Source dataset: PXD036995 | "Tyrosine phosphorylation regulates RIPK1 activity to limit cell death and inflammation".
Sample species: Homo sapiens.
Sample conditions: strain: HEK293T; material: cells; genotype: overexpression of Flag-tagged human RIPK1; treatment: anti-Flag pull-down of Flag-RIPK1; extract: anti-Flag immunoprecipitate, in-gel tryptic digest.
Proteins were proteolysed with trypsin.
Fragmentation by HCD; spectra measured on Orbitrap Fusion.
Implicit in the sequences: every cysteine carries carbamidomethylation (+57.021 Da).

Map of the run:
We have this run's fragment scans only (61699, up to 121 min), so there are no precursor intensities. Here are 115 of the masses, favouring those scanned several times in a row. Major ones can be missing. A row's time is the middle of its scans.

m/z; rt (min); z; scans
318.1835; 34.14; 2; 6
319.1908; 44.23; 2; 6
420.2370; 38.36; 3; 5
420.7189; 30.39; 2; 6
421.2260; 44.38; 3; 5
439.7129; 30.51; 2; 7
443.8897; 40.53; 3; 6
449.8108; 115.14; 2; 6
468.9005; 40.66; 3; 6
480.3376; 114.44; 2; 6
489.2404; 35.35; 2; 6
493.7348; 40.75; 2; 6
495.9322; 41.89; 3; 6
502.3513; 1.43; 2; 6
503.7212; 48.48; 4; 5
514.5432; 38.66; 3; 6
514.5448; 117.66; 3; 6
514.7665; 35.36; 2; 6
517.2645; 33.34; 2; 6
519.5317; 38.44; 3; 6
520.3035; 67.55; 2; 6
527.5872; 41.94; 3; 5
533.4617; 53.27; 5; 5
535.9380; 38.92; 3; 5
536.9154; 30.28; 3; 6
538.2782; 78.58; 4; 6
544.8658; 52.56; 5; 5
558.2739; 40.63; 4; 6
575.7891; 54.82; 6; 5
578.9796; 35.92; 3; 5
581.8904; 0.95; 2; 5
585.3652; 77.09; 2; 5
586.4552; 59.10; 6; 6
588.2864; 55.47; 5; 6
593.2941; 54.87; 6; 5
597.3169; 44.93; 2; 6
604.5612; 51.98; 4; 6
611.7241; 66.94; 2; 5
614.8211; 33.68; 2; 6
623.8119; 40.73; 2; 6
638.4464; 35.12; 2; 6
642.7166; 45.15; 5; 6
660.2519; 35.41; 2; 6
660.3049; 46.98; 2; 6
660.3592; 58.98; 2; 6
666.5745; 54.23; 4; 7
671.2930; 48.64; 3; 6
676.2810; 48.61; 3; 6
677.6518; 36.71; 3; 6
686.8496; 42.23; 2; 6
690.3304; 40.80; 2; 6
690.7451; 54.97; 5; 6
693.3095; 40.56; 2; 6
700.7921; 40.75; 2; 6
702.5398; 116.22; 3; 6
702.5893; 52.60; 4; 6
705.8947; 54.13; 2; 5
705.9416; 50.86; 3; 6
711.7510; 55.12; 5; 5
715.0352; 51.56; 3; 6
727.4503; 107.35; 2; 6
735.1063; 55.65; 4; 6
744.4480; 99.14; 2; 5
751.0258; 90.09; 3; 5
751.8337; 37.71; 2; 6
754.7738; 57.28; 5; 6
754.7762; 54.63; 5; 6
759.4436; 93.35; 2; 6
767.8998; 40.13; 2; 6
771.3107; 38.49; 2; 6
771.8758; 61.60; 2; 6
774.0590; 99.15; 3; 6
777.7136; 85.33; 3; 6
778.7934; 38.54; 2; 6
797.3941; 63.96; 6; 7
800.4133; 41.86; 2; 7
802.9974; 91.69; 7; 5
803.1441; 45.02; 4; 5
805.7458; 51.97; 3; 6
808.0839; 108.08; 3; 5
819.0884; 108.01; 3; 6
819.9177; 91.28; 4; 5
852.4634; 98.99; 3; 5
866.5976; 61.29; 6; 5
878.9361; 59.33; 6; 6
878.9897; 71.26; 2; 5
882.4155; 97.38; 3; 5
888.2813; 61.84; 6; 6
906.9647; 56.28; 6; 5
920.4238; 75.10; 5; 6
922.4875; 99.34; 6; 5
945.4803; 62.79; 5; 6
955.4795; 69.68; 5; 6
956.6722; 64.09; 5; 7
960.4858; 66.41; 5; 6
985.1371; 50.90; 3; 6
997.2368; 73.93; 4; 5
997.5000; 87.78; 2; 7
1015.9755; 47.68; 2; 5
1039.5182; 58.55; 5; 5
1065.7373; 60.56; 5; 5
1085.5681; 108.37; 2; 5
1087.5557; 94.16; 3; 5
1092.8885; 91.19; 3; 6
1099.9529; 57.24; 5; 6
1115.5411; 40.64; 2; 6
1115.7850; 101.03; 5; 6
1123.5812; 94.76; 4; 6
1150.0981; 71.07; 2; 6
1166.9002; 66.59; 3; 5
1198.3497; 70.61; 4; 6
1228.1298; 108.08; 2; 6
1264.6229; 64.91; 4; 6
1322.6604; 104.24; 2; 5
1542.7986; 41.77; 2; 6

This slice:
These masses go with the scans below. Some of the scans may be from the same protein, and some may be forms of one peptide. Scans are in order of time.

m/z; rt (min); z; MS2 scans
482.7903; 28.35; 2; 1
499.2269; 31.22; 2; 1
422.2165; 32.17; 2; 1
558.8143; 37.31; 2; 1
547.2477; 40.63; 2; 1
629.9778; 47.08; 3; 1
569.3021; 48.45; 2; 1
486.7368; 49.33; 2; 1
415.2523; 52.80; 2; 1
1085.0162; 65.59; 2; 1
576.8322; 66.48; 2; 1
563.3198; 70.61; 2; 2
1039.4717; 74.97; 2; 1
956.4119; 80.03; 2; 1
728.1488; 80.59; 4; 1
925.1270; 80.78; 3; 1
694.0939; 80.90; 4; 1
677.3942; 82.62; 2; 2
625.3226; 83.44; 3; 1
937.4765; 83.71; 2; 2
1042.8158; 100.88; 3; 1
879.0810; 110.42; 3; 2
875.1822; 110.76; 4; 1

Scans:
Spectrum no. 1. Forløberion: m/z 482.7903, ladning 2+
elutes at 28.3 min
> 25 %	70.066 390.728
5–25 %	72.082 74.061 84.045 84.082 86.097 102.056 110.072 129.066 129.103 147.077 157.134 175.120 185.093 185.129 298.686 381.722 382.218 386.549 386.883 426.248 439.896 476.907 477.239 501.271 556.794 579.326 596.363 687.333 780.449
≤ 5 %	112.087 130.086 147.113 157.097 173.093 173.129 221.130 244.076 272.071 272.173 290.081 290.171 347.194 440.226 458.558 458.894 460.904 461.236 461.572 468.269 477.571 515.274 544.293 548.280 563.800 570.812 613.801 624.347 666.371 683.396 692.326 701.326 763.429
Matched peaks: 175.120 is y1 | 272.173 is y2 | 596.363 is y5 | 298.686 is y5^2 | 683.396 is y6 | 780.449 is y7 | 390.728 is y7^2 | 426.248 is y8^2 | 185.129 is b2 | 290.171 is y5-17^2 | 666.371 is y6-17 | 763.429 is y7-17 | 381.722 is y7-18^2 | 382.218 is y7-17^2 | 157.134 is a2 | 157.097 is int PS-28 | 185.093 is int PS | 70.066 is P immonium | 86.097 is L/I immonium | 112.087 is R-17 immonium
Best candidate: LAPSPARPR 0.99
From: Insulin receptor substrate 4 (IRS4, O14654)

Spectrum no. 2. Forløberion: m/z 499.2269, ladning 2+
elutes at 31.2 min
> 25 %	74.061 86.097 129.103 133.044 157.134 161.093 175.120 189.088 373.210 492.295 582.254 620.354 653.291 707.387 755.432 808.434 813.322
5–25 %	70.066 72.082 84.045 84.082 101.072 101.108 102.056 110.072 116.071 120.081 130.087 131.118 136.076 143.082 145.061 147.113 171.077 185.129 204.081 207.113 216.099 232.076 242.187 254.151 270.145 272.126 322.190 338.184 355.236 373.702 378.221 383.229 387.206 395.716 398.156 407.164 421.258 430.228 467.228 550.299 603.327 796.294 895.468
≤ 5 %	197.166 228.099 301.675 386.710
Matched peaks: 175.120 is y1 | 338.184 is y2 | 467.228 is y3 | 582.254 is y4 | 653.291 is y5 | 813.322 is y6 | 407.164 is y6^2 | 185.129 is b2 | 796.294 is y6-17 | 398.156 is y6-18^2 | 157.134 is a2 | 84.045 is E-18 immonium | 86.097 is L/I immonium | 102.056 is E immonium | 133.044 is C(cam) immonium | 136.076 is Y immonium
Best candidate: ALCADEYR 0.99
From: Insulin receptor substrate 4 (IRS4, O14654)
Another precursor seems to contribute: TSTSQAVFR (2+, m/z 498.76): 189.088 is b2 | 322.190 is y2 | 421.258 is y3 | 492.295 is y4 | 620.354 is y5 | 707.387 is y6 | 808.434 is y7 | 895.468 is y8

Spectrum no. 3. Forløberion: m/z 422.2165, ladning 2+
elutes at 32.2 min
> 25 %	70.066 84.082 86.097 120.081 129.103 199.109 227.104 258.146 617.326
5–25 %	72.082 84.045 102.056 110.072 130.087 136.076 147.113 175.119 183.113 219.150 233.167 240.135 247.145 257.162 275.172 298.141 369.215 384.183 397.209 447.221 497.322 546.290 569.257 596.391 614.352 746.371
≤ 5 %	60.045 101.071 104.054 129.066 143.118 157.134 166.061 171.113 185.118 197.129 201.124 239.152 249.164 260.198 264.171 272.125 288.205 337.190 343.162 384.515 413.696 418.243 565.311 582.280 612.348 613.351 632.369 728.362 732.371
Matched peaks: 147.113 is y1 | 275.172 is y2 | 447.221 is y4 | 546.290 is y5 | 617.326 is y6 | 746.371 is y7 | 227.104 is b2 | 298.141 is b3 | 397.209 is b4 | 569.257 is b6 | 129.103 is y1-18 | 130.087 is y1-17 | 257.162 is y2-18 | 258.146 is y2-17 | 728.362 is y7-18 | 199.109 is a2 | 369.215 is a4 | 143.118 is int AV-28 | 171.113 is int AV | 272.125 is int VGD | 343.162 is int AVGD | 70.066 is P immonium | 72.082 is V immonium | 84.045 is E-18 immonium | 84.082 is K-17 immonium | 101.071 is Q immonium | 102.056 is E immonium
Best candidate: PEAVGDQK 0.99
From: Cysteine--tRNA ligase, cytoplasmic (CARS1, P49589)

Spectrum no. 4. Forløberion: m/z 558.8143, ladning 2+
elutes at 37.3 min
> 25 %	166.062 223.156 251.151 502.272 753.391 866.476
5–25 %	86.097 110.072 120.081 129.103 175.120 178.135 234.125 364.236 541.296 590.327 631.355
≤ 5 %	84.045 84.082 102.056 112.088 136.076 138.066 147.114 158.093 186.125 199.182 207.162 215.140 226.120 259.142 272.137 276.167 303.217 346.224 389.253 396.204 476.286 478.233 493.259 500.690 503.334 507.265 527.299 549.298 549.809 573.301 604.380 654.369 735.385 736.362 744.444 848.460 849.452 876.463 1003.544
Matched peaks: 175.120 is y1 | 276.167 is y2 | 389.253 is y3 | 476.286 is y4 | 590.327 is y5 | 753.391 is y6 | 866.476 is y7 | 1003.544 is y8 | 502.272 is y8^2 | 251.151 is b2 | 364.236 is b3 | 527.299 is b4 | 158.093 is y1-17 | 259.142 is y2-17 | 573.301 is y5-17 | 735.385 is y6-18 | 736.362 is y6-17 | 848.460 is y7-18 | 849.452 is y7-17 | 346.224 is b3-18 | 223.156 is a2 | 549.809 is p-18^2 | 215.140 is int LT | 478.233 is int LYNS | 86.097 is L/I immonium | 110.072 is H immonium | 112.088 is R-17 immonium | 136.076 is Y immonium
Best candidate: LHLYNSLTR 0.99
From: Cysteine--tRNA ligase, cytoplasmic (CARS1, P49589)

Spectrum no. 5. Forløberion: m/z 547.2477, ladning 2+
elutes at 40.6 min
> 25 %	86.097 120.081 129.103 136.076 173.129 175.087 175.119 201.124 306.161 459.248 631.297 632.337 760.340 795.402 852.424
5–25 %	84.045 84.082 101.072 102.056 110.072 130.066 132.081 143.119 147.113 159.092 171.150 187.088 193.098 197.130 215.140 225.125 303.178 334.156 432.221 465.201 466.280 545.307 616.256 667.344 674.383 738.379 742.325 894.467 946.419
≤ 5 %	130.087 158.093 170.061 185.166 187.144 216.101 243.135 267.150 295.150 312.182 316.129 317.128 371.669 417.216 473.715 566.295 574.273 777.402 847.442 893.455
Matched peaks: 175.119 is y1 | 312.182 is y2 | 459.248 is y3 | 574.273 is y4 | 631.297 is y5 | 760.340 is y6 | 946.419 is y7 | 473.715 is y7^2 | 334.156 is b2 | 158.093 is y1-17 | 295.150 is y2-17 | 742.325 is y6-18 | 371.669 is y6-18^2 | 465.201 is y7-17^2 | 306.161 is a2 | 316.129 is int WE | 84.045 is E-18 immonium | 102.056 is E immonium | 110.072 is H immonium | 120.081 is F immonium | 159.092 is W immonium
Best candidate: FWEGDFHR 0.99
From: Cysteine--tRNA ligase, cytoplasmic (CARS1, P49589)

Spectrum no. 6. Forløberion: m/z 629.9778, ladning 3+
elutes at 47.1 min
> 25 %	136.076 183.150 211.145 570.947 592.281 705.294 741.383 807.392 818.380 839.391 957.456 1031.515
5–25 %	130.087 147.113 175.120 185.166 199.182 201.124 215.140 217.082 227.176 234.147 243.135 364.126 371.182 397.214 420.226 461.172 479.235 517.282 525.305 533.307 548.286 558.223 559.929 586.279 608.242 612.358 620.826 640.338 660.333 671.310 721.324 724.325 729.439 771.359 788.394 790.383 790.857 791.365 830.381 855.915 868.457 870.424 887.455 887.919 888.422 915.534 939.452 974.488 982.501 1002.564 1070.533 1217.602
Matched peaks: 147.113 is y1 | 234.147 is y2 | 397.214 is y3 | 525.305 is y4 | 640.338 is y5 | 741.383 is y6 | 870.424 is y7 | 957.456 is y8 | 479.235 is y8^2 | 1070.533 is y9 | 1217.602 is y10 | 790.857 is y13^2 | 839.391 is y14^2 | 559.929 is y14^3 | 887.919 is y15^2 | 592.281 is y15^3 | 211.145 is b2 | 671.310 is b6 | 818.380 is b7 | 130.087 is y1-17 | 939.452 is y8-18 | 807.392 is y14-64^2 | 830.381 is y14-18^2 | 855.915 is y15-64^2 | 183.150 is a2 | 790.383 is a7 | 201.124 is int LS | 217.082 is int SE | 461.172 is int PSEM[+15.9949] | 558.223 is int PPSEM[+15.9949] | 608.242 is int PSEM[+15.9949]F | 705.294 is int PPSEM[+15.9949]F | 721.324 is int PSEM[+15.9949]FL | 136.076 is Y immonium | 791.365 is y13^2 M+1 | 888.422 is y15^2 M+1
Best candidate: IPPSEM[+15.9949]FLSETDKYSK 0.99
From: Cysteine--tRNA ligase, cytoplasmic (CARS1, P49589)

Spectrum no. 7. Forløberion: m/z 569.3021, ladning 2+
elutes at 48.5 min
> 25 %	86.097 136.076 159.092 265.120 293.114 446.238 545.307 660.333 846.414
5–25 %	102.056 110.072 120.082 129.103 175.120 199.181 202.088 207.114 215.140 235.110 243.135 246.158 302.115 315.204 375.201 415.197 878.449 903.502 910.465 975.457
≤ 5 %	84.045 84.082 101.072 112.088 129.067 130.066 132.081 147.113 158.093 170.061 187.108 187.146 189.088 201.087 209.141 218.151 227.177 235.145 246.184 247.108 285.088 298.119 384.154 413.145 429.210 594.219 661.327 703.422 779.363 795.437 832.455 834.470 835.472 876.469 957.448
Matched peaks: 147.113 is y1 | 218.151 is y2 | 315.204 is y3 | 703.422 is y6 | 832.455 is y7 | 903.502 is y8 | 235.110 is b2 | 129.103 is y1-18 | 207.114 is a2 | 84.045 is E-18 immonium | 84.082 is K-17 immonium | 86.097 is L/I immonium | 101.072 is Q immonium | 102.056 is E immonium | 120.082 is F immonium | 136.076 is Y immonium
Best candidate: AYAEFLQPAK 0.99
From: Coiled-coil domain-containing protein R3HCC1L (R3HCC1L, Q7Z5L2)
Another precursor seems to contribute: YEWDVAEAR (2+, m/z 569.76): 175.120 is y1 | 246.158 is y2 | 293.114 is b2 | 375.201 is y3 | 446.238 is y4 | 545.307 is y5 | 594.219 is b4 | 660.333 is y6 | 846.414 is y7 | 975.457 is y8

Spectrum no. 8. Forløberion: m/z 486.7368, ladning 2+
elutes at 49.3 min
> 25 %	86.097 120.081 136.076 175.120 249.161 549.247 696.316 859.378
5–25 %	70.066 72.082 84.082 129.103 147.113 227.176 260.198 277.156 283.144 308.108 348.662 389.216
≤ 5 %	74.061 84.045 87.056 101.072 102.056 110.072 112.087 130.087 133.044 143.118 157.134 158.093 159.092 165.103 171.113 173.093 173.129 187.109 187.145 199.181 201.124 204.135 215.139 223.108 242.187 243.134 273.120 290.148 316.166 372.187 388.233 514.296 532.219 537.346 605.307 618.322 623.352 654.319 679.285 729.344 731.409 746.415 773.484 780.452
Matched peaks: 175.120 is y1 | 290.148 is y2 | 389.216 is y3 | 549.247 is y4 | 696.316 is y5 | 348.662 is y5^2 | 859.378 is y6 | 277.156 is b2 | 158.093 is y1-17 | 273.120 is y2-17 | 372.187 is y3-17 | 532.219 is y4-17 | 679.285 is y5-17 | 249.161 is a2 | 308.108 is int FC | 72.082 is V immonium | 86.097 is L/I immonium | 112.087 is R-17 immonium | 120.081 is F immonium | 133.044 is C(cam) immonium | 136.076 is Y immonium
Best candidate: LYFCVDR 0.99
From: Insulin receptor substrate 4 (IRS4, O14654)

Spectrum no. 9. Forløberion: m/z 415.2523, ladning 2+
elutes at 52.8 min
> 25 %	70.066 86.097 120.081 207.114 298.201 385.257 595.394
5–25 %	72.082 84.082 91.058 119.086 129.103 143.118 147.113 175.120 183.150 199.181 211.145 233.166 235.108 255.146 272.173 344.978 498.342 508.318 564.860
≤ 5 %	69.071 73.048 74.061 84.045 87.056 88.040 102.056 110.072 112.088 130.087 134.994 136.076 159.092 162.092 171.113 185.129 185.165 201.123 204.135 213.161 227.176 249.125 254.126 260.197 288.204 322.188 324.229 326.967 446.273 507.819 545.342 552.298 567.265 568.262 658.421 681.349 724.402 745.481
Matched peaks: 175.120 is y1 | 272.173 is y2 | 385.257 is y3 | 498.342 is y4 | 595.394 is y5 | 298.201 is y5^2 | 235.108 is b2 | 255.146 is y2-17 | 207.114 is a2 | 183.150 is int PI-28 | 199.181 is int II-28 | 211.145 is int PI | 227.176 is int II | 324.229 is int PII | 70.066 is P immonium | 86.097 is L/I immonium | 112.088 is R-17 immonium | 120.081 is F immonium
Best candidate: SFPIIPR 0.99
From: E3 ubiquitin-protein ligase E3D (UBE3D, Q7Z6J8)

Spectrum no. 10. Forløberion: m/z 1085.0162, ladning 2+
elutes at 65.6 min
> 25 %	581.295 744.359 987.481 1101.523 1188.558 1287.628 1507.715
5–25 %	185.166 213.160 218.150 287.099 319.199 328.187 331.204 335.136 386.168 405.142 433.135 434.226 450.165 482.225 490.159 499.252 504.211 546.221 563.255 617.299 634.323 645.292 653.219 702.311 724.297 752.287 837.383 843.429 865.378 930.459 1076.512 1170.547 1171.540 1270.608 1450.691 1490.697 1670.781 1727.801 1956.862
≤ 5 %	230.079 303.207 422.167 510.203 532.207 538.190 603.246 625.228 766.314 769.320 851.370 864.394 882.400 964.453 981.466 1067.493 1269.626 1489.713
Matched peaks: 218.150 is y2 | 319.199 is y3 | 434.226 is y4 | 581.295 is y5 | 744.359 is y6 | 843.429 is y7 | 930.459 is y8 | 987.481 is y9 | 1101.523 is y10 | 1188.558 is y11 | 1287.628 is y12 | 1450.691 is y13 | 1507.715 is y14 | 1670.781 is y15 | 1727.801 is y16 | 864.394 is y16^2 | 1956.862 is y18 | 213.160 is b2 | 328.187 is b3 | 499.252 is b5 | 882.400 is b8 | 981.466 is b9 | 1170.547 is y11-18 | 1171.540 is y11-17 | 1269.626 is y12-18 | 1270.608 is y12-17 | 1489.713 is y14-18 | 1490.697 is y14-17 | 482.225 is b5-17 | 645.292 is b6-17 | 702.311 is b7-17 | 865.378 is b8-17 | 964.453 is b9-17 | 185.166 is a2 | 230.079 is int DN | 287.099 is int DNG | 335.136 is int NGY | 386.168 is int VDNG | 450.165 is int DNGY
Best candidate: IVDNGYGYVSNGSVYFDTAK 0.99
From: Cysteine--tRNA ligase, cytoplasmic (CARS1, P49589)

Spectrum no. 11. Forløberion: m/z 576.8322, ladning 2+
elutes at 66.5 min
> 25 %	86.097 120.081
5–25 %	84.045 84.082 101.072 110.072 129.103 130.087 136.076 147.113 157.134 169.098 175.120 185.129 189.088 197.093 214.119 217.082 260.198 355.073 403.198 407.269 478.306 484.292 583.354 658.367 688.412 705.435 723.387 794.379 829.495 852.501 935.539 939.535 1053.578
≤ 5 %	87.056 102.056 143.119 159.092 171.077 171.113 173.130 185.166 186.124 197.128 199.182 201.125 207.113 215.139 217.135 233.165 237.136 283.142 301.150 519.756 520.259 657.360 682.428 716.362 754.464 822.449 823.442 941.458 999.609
Matched peaks: 147.113 is y1 | 260.198 is y2 | 407.269 is y3 | 478.306 is y4 | 705.435 is y6 | 852.501 is y7 | 939.535 is y8 | 1053.578 is y9 | 214.119 is b2 | 301.150 is b3 | 129.103 is y1-18 | 130.087 is y1-17 | 688.412 is y6-17 | 197.093 is b2-17 | 283.142 is b3-18 | 186.124 is a2 | 143.119 is int VA-28 | 171.113 is int VA | 84.045 is Q-17 immonium | 84.082 is K-17 immonium | 86.097 is L/I immonium | 87.056 is N immonium | 101.072 is Q immonium | 120.081 is F immonium
Best candidate: VNSFQVAFLK 0.90
From: E3 ubiquitin-protein ligase E3D (UBE3D, Q7Z6J8)

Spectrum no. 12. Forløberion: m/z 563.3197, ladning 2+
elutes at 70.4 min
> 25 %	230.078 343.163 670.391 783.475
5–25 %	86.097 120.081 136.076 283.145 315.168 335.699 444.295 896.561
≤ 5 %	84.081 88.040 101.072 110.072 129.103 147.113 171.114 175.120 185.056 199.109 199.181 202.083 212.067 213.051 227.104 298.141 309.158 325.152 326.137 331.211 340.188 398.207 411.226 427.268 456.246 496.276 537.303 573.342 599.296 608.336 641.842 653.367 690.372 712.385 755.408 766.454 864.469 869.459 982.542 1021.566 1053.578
Matched peaks: 175.120 is y1 | 331.211 is y3 | 444.295 is y4 | 573.342 is y5 | 670.391 is y6 | 335.699 is y6^2 | 783.475 is y7 | 896.561 is y8 | 230.078 is b2 | 343.163 is b3 | 456.246 is b4 | 427.268 is y4-17 | 653.367 is y6-17 | 766.454 is y7-17 | 212.067 is b2-18 | 213.051 is b2-17 | 325.152 is b3-18 | 326.137 is b3-17 | 88.040 is a1 | 202.083 is a2 | 315.168 is a3 | 171.114 is int LG | 199.109 is int PE-28 | 227.104 is int PE | 340.188 is int LPE | 496.276 is int PELGV | 86.097 is L/I immonium
Best candidate: DNILPELGVR 0.99
From: Cysteine--tRNA ligase, cytoplasmic (CARS1, P49589)

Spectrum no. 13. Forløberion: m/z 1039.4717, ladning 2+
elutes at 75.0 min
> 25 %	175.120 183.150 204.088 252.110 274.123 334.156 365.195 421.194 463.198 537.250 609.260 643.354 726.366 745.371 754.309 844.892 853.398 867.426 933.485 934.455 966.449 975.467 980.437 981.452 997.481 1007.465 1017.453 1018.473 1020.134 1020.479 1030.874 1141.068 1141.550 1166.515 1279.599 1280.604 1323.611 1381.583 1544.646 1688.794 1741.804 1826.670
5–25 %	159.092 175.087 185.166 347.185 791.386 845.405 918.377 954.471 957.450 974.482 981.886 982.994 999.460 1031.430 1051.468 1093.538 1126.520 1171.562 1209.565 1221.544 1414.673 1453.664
Matched peaks: 175.120 is y1 | 980.437 is y8 | 1051.468 is y9 | 1381.583 is y12 | 1544.646 is y13 | 274.123 is b2 | 421.194 is b3 | 745.371 is y6-18 | 159.092 is W immonium
Best candidate: LCFIYSQDAGCSWSEVR 0.90
From: Sialidase-3 (NEU3, Q9UQ49)

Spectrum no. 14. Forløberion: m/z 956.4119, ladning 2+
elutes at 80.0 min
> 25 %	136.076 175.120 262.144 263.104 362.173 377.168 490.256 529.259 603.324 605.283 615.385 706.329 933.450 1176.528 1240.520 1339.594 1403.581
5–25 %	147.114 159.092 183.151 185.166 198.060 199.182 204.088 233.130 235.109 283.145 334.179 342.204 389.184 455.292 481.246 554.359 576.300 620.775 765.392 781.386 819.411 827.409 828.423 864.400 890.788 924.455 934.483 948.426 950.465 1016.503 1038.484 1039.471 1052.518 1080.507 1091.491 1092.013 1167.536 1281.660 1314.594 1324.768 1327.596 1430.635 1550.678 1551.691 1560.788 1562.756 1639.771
Matched peaks: 147.114 is y1 | 262.144 is y2 | 377.168 is y3 | 490.256 is y4 | 605.283 is y5 | 706.329 is y6 | 819.411 is y7 | 933.450 is y8 | 1080.507 is y9 | 1240.520 is y10 | 620.775 is y10^2 | 1403.581 is y11 | 1550.678 is y12 | 263.104 is b2 | 362.173 is b3 | 1176.528 is y10-64 | 1339.594 is y11-64 | 235.109 is a2 | 334.179 is a3 | 136.076 is Y immonium | 1551.691 is y12 M+1
Best candidate: FDVFYCM[+15.9949]NITDIDDK 0.99
From: Cysteine--tRNA ligase, cytoplasmic (CARS1, P49589)

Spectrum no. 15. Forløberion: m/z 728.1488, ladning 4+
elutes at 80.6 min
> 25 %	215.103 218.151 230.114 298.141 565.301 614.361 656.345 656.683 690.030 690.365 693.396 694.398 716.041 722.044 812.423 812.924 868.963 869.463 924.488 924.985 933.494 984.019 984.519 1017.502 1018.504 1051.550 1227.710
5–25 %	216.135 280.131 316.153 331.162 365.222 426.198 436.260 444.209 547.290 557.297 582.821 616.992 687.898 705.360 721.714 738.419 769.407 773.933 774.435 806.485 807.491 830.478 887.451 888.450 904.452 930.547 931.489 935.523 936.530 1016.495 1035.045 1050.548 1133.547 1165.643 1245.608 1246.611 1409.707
Matched peaks: 930.547 is y9 | 1227.710 is y12 | 614.361 is y12^2 | 687.898 is y13^2 | 738.419 is y14^2 | 773.933 is y15^2 | 830.478 is y16^2 | 216.135 is b2 | 887.451 is b9 | 1133.547 is b11-18 | 924.985 is b18-18^2 | 774.435 is y15^2 M+1 | 888.450 is b9 M+1
Best candidate: SKPSDLASTYTVLATFPSISAAQNALKK 0.90
From: R3H domain-containing protein 1 (R3HDM1, Q15032)

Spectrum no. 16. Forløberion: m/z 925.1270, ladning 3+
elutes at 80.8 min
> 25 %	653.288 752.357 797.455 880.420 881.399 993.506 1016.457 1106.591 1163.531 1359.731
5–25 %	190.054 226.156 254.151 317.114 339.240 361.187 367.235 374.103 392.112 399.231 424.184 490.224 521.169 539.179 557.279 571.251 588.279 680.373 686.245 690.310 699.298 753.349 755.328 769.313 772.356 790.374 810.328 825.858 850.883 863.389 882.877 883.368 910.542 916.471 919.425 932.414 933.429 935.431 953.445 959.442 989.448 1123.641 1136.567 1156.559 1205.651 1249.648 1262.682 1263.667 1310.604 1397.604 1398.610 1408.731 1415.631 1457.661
Matched peaks: 797.455 is y7 | 399.231 is y7^2 | 910.542 is y8 | 1123.641 is y10 | 769.313 is b12^2 | 825.858 is b13^2 | 882.877 is b14^2 | 932.414 is b15^2
Best candidate: FWEGDFHRDM[+15.9949]EALNVLPPDVLTR 0.60
From: Cysteine--tRNA ligase, cytoplasmic (CARS1, P49589), if the peptide is right

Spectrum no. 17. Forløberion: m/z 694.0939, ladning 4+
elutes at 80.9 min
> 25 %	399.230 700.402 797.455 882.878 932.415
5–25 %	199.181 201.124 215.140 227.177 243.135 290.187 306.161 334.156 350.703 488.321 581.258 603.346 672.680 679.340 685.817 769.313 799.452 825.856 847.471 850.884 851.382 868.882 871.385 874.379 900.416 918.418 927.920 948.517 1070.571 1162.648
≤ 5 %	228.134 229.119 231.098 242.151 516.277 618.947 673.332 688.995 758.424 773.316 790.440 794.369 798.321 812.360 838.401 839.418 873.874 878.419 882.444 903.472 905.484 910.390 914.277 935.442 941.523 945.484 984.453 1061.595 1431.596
Matched peaks: 488.321 is y4 | 603.346 is y5 | 700.402 is y6 | 350.703 is y6^2 | 797.455 is y7 | 399.230 is y7^2 | 334.156 is b2 | 769.313 is b12^2 | 825.856 is b13^2 | 882.878 is b14^2 | 932.415 is b15^2 | 873.874 is b14-18^2 | 306.161 is a2 | 215.140 is int LT | 228.134 is int LN | 874.379 is b14-18^2 M+1
Best candidate: FWEGDFHRDM[+15.9949]EALNVLPPDVLTR 0.90
From: Cysteine--tRNA ligase, cytoplasmic (CARS1, P49589)

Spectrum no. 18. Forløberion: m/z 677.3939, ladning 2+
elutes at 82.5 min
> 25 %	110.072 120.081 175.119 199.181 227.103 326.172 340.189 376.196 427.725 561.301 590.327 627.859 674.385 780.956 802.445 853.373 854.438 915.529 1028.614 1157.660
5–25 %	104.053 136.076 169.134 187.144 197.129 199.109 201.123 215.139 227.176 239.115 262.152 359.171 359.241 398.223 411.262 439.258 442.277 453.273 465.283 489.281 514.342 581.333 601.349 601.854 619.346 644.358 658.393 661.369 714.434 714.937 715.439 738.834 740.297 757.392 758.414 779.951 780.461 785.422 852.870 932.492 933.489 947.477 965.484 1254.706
Matched peaks: 175.119 is y1 | 359.241 is y3 | 561.301 is y5 | 674.385 is y6 | 802.445 is y7 | 915.529 is y8 | 1028.614 is y9 | 1157.660 is y10 | 1254.706 is y11 | 627.859 is y11^2 | 197.129 is b2 | 326.172 is b3 | 439.258 is b4 | 785.422 is y7-17 | 619.346 is y11-17^2 | 169.134 is a2 | 411.262 is a4 | 340.189 is int PEI | 453.273 is int PEIL | 581.333 is int PEILQ
Best candidate: VPEILQLSDALR 0.99
From: Cysteine--tRNA ligase, cytoplasmic (CARS1, P49589)

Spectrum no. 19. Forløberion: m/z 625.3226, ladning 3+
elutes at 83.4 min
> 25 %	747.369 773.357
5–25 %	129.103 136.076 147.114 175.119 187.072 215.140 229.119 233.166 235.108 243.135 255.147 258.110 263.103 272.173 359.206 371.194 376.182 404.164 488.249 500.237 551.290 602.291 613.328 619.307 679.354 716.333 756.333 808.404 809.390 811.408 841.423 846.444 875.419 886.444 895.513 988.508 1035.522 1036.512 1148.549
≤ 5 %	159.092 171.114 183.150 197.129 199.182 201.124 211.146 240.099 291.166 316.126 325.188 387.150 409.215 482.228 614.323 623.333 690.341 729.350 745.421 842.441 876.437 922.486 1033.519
Matched peaks: 175.119 is y1 | 272.173 is y2 | 359.206 is y3 | 488.249 is y4 | 602.291 is y5 | 716.333 is y6 | 773.357 is y7 | 886.444 is y8 | 1033.519 is y9 | 1148.549 is y10 | 243.135 is b2 | 371.194 is b3 | 500.237 is b4 | 613.328 is b5 | 988.508 is b8 | 255.147 is y2-17 | 756.333 is y7-17 | 482.228 is b4-18 | 215.140 is a2 | 619.307 is p-18^3 | 171.114 is int IG | 201.124 is int LD-28 | 229.119 is int LD | 235.108 is int DF-28 | 240.099 is int EQ-18 | 258.110 is int EQ | 263.103 is int DF | 387.150 is int EQE
Best candidate: LEQEILDFIGNNESPR 0.90
From: R3H domain-containing protein 1 (R3HDM1, Q15032)

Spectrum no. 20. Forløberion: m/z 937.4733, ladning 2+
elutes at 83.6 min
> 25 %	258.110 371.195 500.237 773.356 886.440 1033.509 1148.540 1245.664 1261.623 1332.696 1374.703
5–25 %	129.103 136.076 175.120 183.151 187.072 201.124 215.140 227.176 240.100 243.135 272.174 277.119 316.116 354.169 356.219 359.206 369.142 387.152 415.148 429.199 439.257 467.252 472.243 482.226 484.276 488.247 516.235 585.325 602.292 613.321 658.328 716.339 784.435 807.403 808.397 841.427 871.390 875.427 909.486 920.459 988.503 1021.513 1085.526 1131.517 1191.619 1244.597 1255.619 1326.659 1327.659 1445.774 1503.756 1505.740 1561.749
Same neutral mass as scan 19, in a different charge state and at about the same time. The peaks in common include scan 19's y3, y4, y5, y6, y7, y8, y9 and y10.
Matched peaks: 175.120 is y1 | 272.174 is y2 | 359.206 is y3 | 488.247 is y4 | 602.292 is y5 | 716.339 is y6 | 773.356 is y7 | 886.440 is y8 | 1033.509 is y9 | 1148.540 is y10 | 1261.623 is y11 | 1374.703 is y12 | 1503.756 is y13 | 243.135 is b2 | 371.195 is b3 | 500.237 is b4 | 613.321 is b5 | 841.427 is b7 | 988.503 is b8 | 1131.517 is y10-17 | 1244.597 is y11-17 | 807.403 is y14-18^2 | 354.169 is b3-17 | 482.226 is b4-18 | 1255.619 is b11-17 | 215.140 is a2 | 472.243 is a4 | 585.325 is a5 | 227.176 is int IL | 240.100 is int EQ-18 | 258.110 is int EQ | 356.219 is int EIL | 369.142 is int EQE-18 | 387.152 is int EQE | 484.276 is int QEIL
Best candidate: LEQEILDFIGNNESPR 0.99
From: R3H domain-containing protein 1 (R3HDM1, Q15032)
Another precursor seems to contribute: GEELLSPLNLEQAAYAR (2+, m/z 937.50): 187.072 is b2 | 316.116 is b3 | 429.199 is b4 | 808.397 is y7 | 1245.664 is y11 | 1332.696 is y12 | 1445.774 is y13

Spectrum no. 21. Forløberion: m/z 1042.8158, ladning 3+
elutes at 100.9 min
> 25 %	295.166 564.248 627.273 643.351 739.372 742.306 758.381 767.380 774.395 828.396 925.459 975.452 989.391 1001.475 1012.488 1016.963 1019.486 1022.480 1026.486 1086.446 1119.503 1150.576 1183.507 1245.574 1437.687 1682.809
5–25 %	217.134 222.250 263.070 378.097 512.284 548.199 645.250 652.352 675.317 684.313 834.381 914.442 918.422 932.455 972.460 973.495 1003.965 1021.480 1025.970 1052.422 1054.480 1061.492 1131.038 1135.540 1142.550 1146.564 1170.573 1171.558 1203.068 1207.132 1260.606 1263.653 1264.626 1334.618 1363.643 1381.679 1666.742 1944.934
Matched peaks: 295.166 is y2 | 989.391 is y8 | 1086.446 is y9 | 1183.507 is y10 | 1054.480 is y19^2 | 564.248 is b5 | 932.455 is b9 | 1019.486 is b10 | 1146.564 is b23^2 | 1119.503 is y10-64 | 1022.480 is y19-64^2 | 914.442 is b9-18 | 1001.475 is b10-18 | 1012.488 is b20-17^2 | 1334.618 is b26-17^2 | 1021.480 is p-64^3 | 378.097 is int DDM[+15.9949] | 548.199 is int PGYDD | 645.250 is int PPGYDD
Best candidate: FDPFGPIGTSPPGPNPDHLPPPGYDDM[+15.9949]YL 0.90
From: Proteasome inhibitor PI31 subunit (PSMF1, Q92530)

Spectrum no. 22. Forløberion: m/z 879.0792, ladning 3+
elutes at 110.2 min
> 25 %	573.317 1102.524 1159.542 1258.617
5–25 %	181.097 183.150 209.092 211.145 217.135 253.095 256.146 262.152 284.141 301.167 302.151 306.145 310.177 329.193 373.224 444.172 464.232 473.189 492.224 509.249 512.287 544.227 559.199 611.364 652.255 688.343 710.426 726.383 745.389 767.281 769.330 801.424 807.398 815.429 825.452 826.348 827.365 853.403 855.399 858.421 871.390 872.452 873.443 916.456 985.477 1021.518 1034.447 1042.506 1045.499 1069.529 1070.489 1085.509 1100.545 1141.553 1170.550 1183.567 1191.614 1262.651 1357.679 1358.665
Matched peaks: 329.193 is y3 | 573.317 is y5 | 688.343 is y6 | 801.424 is y7 | 916.456 is y8 | 1045.499 is y9 | 1102.524 is y10 | 1159.542 is y11 | 1258.617 is y12 | 1357.679 is y13 | 209.092 is b2 | 306.145 is b3 | 492.224 is b4 | 652.255 is b5 | 767.281 is b6 | 1034.447 is b9 | 1085.509 is y10-17 | 181.097 is a2 | 464.232 is a4 | 183.150 is int PL-28 | 211.145 is int PL | 256.146 is int PW-28 | 284.141 is int PW | 302.151 is int GPF | 444.172 is int PWC | 473.189 is int EDLD | 512.287 is int PLGPF | 559.199 is int PWCD
Best candidate: [-17.0265]-QPPWCDPLGPFVVGGEDLDPFGPR 0.90
From: Proteasome inhibitor PI31 subunit (PSMF1, Q92530)

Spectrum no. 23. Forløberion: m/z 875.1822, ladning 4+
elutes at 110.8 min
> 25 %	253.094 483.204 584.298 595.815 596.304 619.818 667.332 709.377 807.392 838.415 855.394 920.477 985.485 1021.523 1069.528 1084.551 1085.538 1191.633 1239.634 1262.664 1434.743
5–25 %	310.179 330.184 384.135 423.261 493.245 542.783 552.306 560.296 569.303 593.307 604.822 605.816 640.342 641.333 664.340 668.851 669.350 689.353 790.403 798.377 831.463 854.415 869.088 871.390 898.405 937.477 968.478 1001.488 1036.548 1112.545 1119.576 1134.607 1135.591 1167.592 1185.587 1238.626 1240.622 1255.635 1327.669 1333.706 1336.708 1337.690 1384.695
Matched peaks: none
Best candidate: no reliable match

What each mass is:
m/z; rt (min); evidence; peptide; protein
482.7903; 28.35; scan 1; LAPSPARPR; IRS4
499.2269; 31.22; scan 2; ALCADEYR; IRS4
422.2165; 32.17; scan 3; PEAVGDQK; CARS1
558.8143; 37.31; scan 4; LHLYNSLTR; CARS1
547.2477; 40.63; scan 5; FWEGDFHR; CARS1
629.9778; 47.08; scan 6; IPPSEM[+15.9949]FLSETDKYSK; CARS1
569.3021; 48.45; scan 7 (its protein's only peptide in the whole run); AYAEFLQPAK; R3HCC1L (rests on one peptide)
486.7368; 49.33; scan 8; LYFCVDR; IRS4
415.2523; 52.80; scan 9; SFPIIPR; UBE3D
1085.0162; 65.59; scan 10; IVDNGYGYVSNGSVYFDTAK; CARS1
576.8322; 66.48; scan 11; VNSFQVAFLK; UBE3D
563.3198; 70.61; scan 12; DNILPELGVR; CARS1
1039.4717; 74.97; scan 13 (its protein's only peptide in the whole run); LCFIYSQDAGCSWSEVR; NEU3 (rests on one peptide)
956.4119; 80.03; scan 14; FDVFYCM[+15.9949]NITDIDDK; CARS1
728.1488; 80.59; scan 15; SKPSDLASTYTVLATFPSISAAQNALKK; R3HDM1
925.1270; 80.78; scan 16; FWEGDFHRDM[+15.9949]EALNVLPPDVLTR (uncertain); CARS1, if the peptide is right
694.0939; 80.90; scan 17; FWEGDFHRDM[+15.9949]EALNVLPPDVLTR; CARS1
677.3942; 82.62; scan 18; VPEILQLSDALR; CARS1
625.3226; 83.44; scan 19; LEQEILDFIGNNESPR; R3HDM1
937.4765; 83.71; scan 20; LEQEILDFIGNNESPR; R3HDM1
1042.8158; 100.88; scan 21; FDPFGPIGTSPPGPNPDHLPPPGYDDM[+15.9949]YL; PSMF1
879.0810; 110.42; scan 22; [-17.0265]-QPPWCDPLGPFVVGGEDLDPFGPR; PSMF1
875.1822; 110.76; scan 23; unassigned; -

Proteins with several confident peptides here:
- Scans 1, 2 and 8: 3 peptides of Insulin receptor substrate 4 (IRS4, O14654). These scans cover residues 330-337, 436-444 and 655-661 of its 1257 residues.
- Scans 3, 4, 5, 6, 10, 12, 14, 17 and 18: 9 peptides of Cysteine--tRNA ligase, cytoplasmic (CARS1, P49589). These scans cover residues 29-37, 87-101, 218-240, 255-274, 288-295, 607-628 and 685-700 of its 748 residues. Scan 16 may belong here too.
- Scans 9 and 11: 2 peptides of E3 ubiquitin-protein ligase E3D (UBE3D, Q7Z6J8). These scans cover residues 240-246 and 379-388 of its 389 residues.
- Scans 15, 19 and 20: 2 peptides of R3H domain-containing protein 1 (R3HDM1, Q15032). These scans cover residues 174-189 and 1044-1071 of its 1099 residues.
- Scans 21 and 22: 2 peptides of Proteasome inhibitor PI31 subunit (PSMF1, Q92530). These scans cover residues 181-204 and 243-271 of its 271 residues.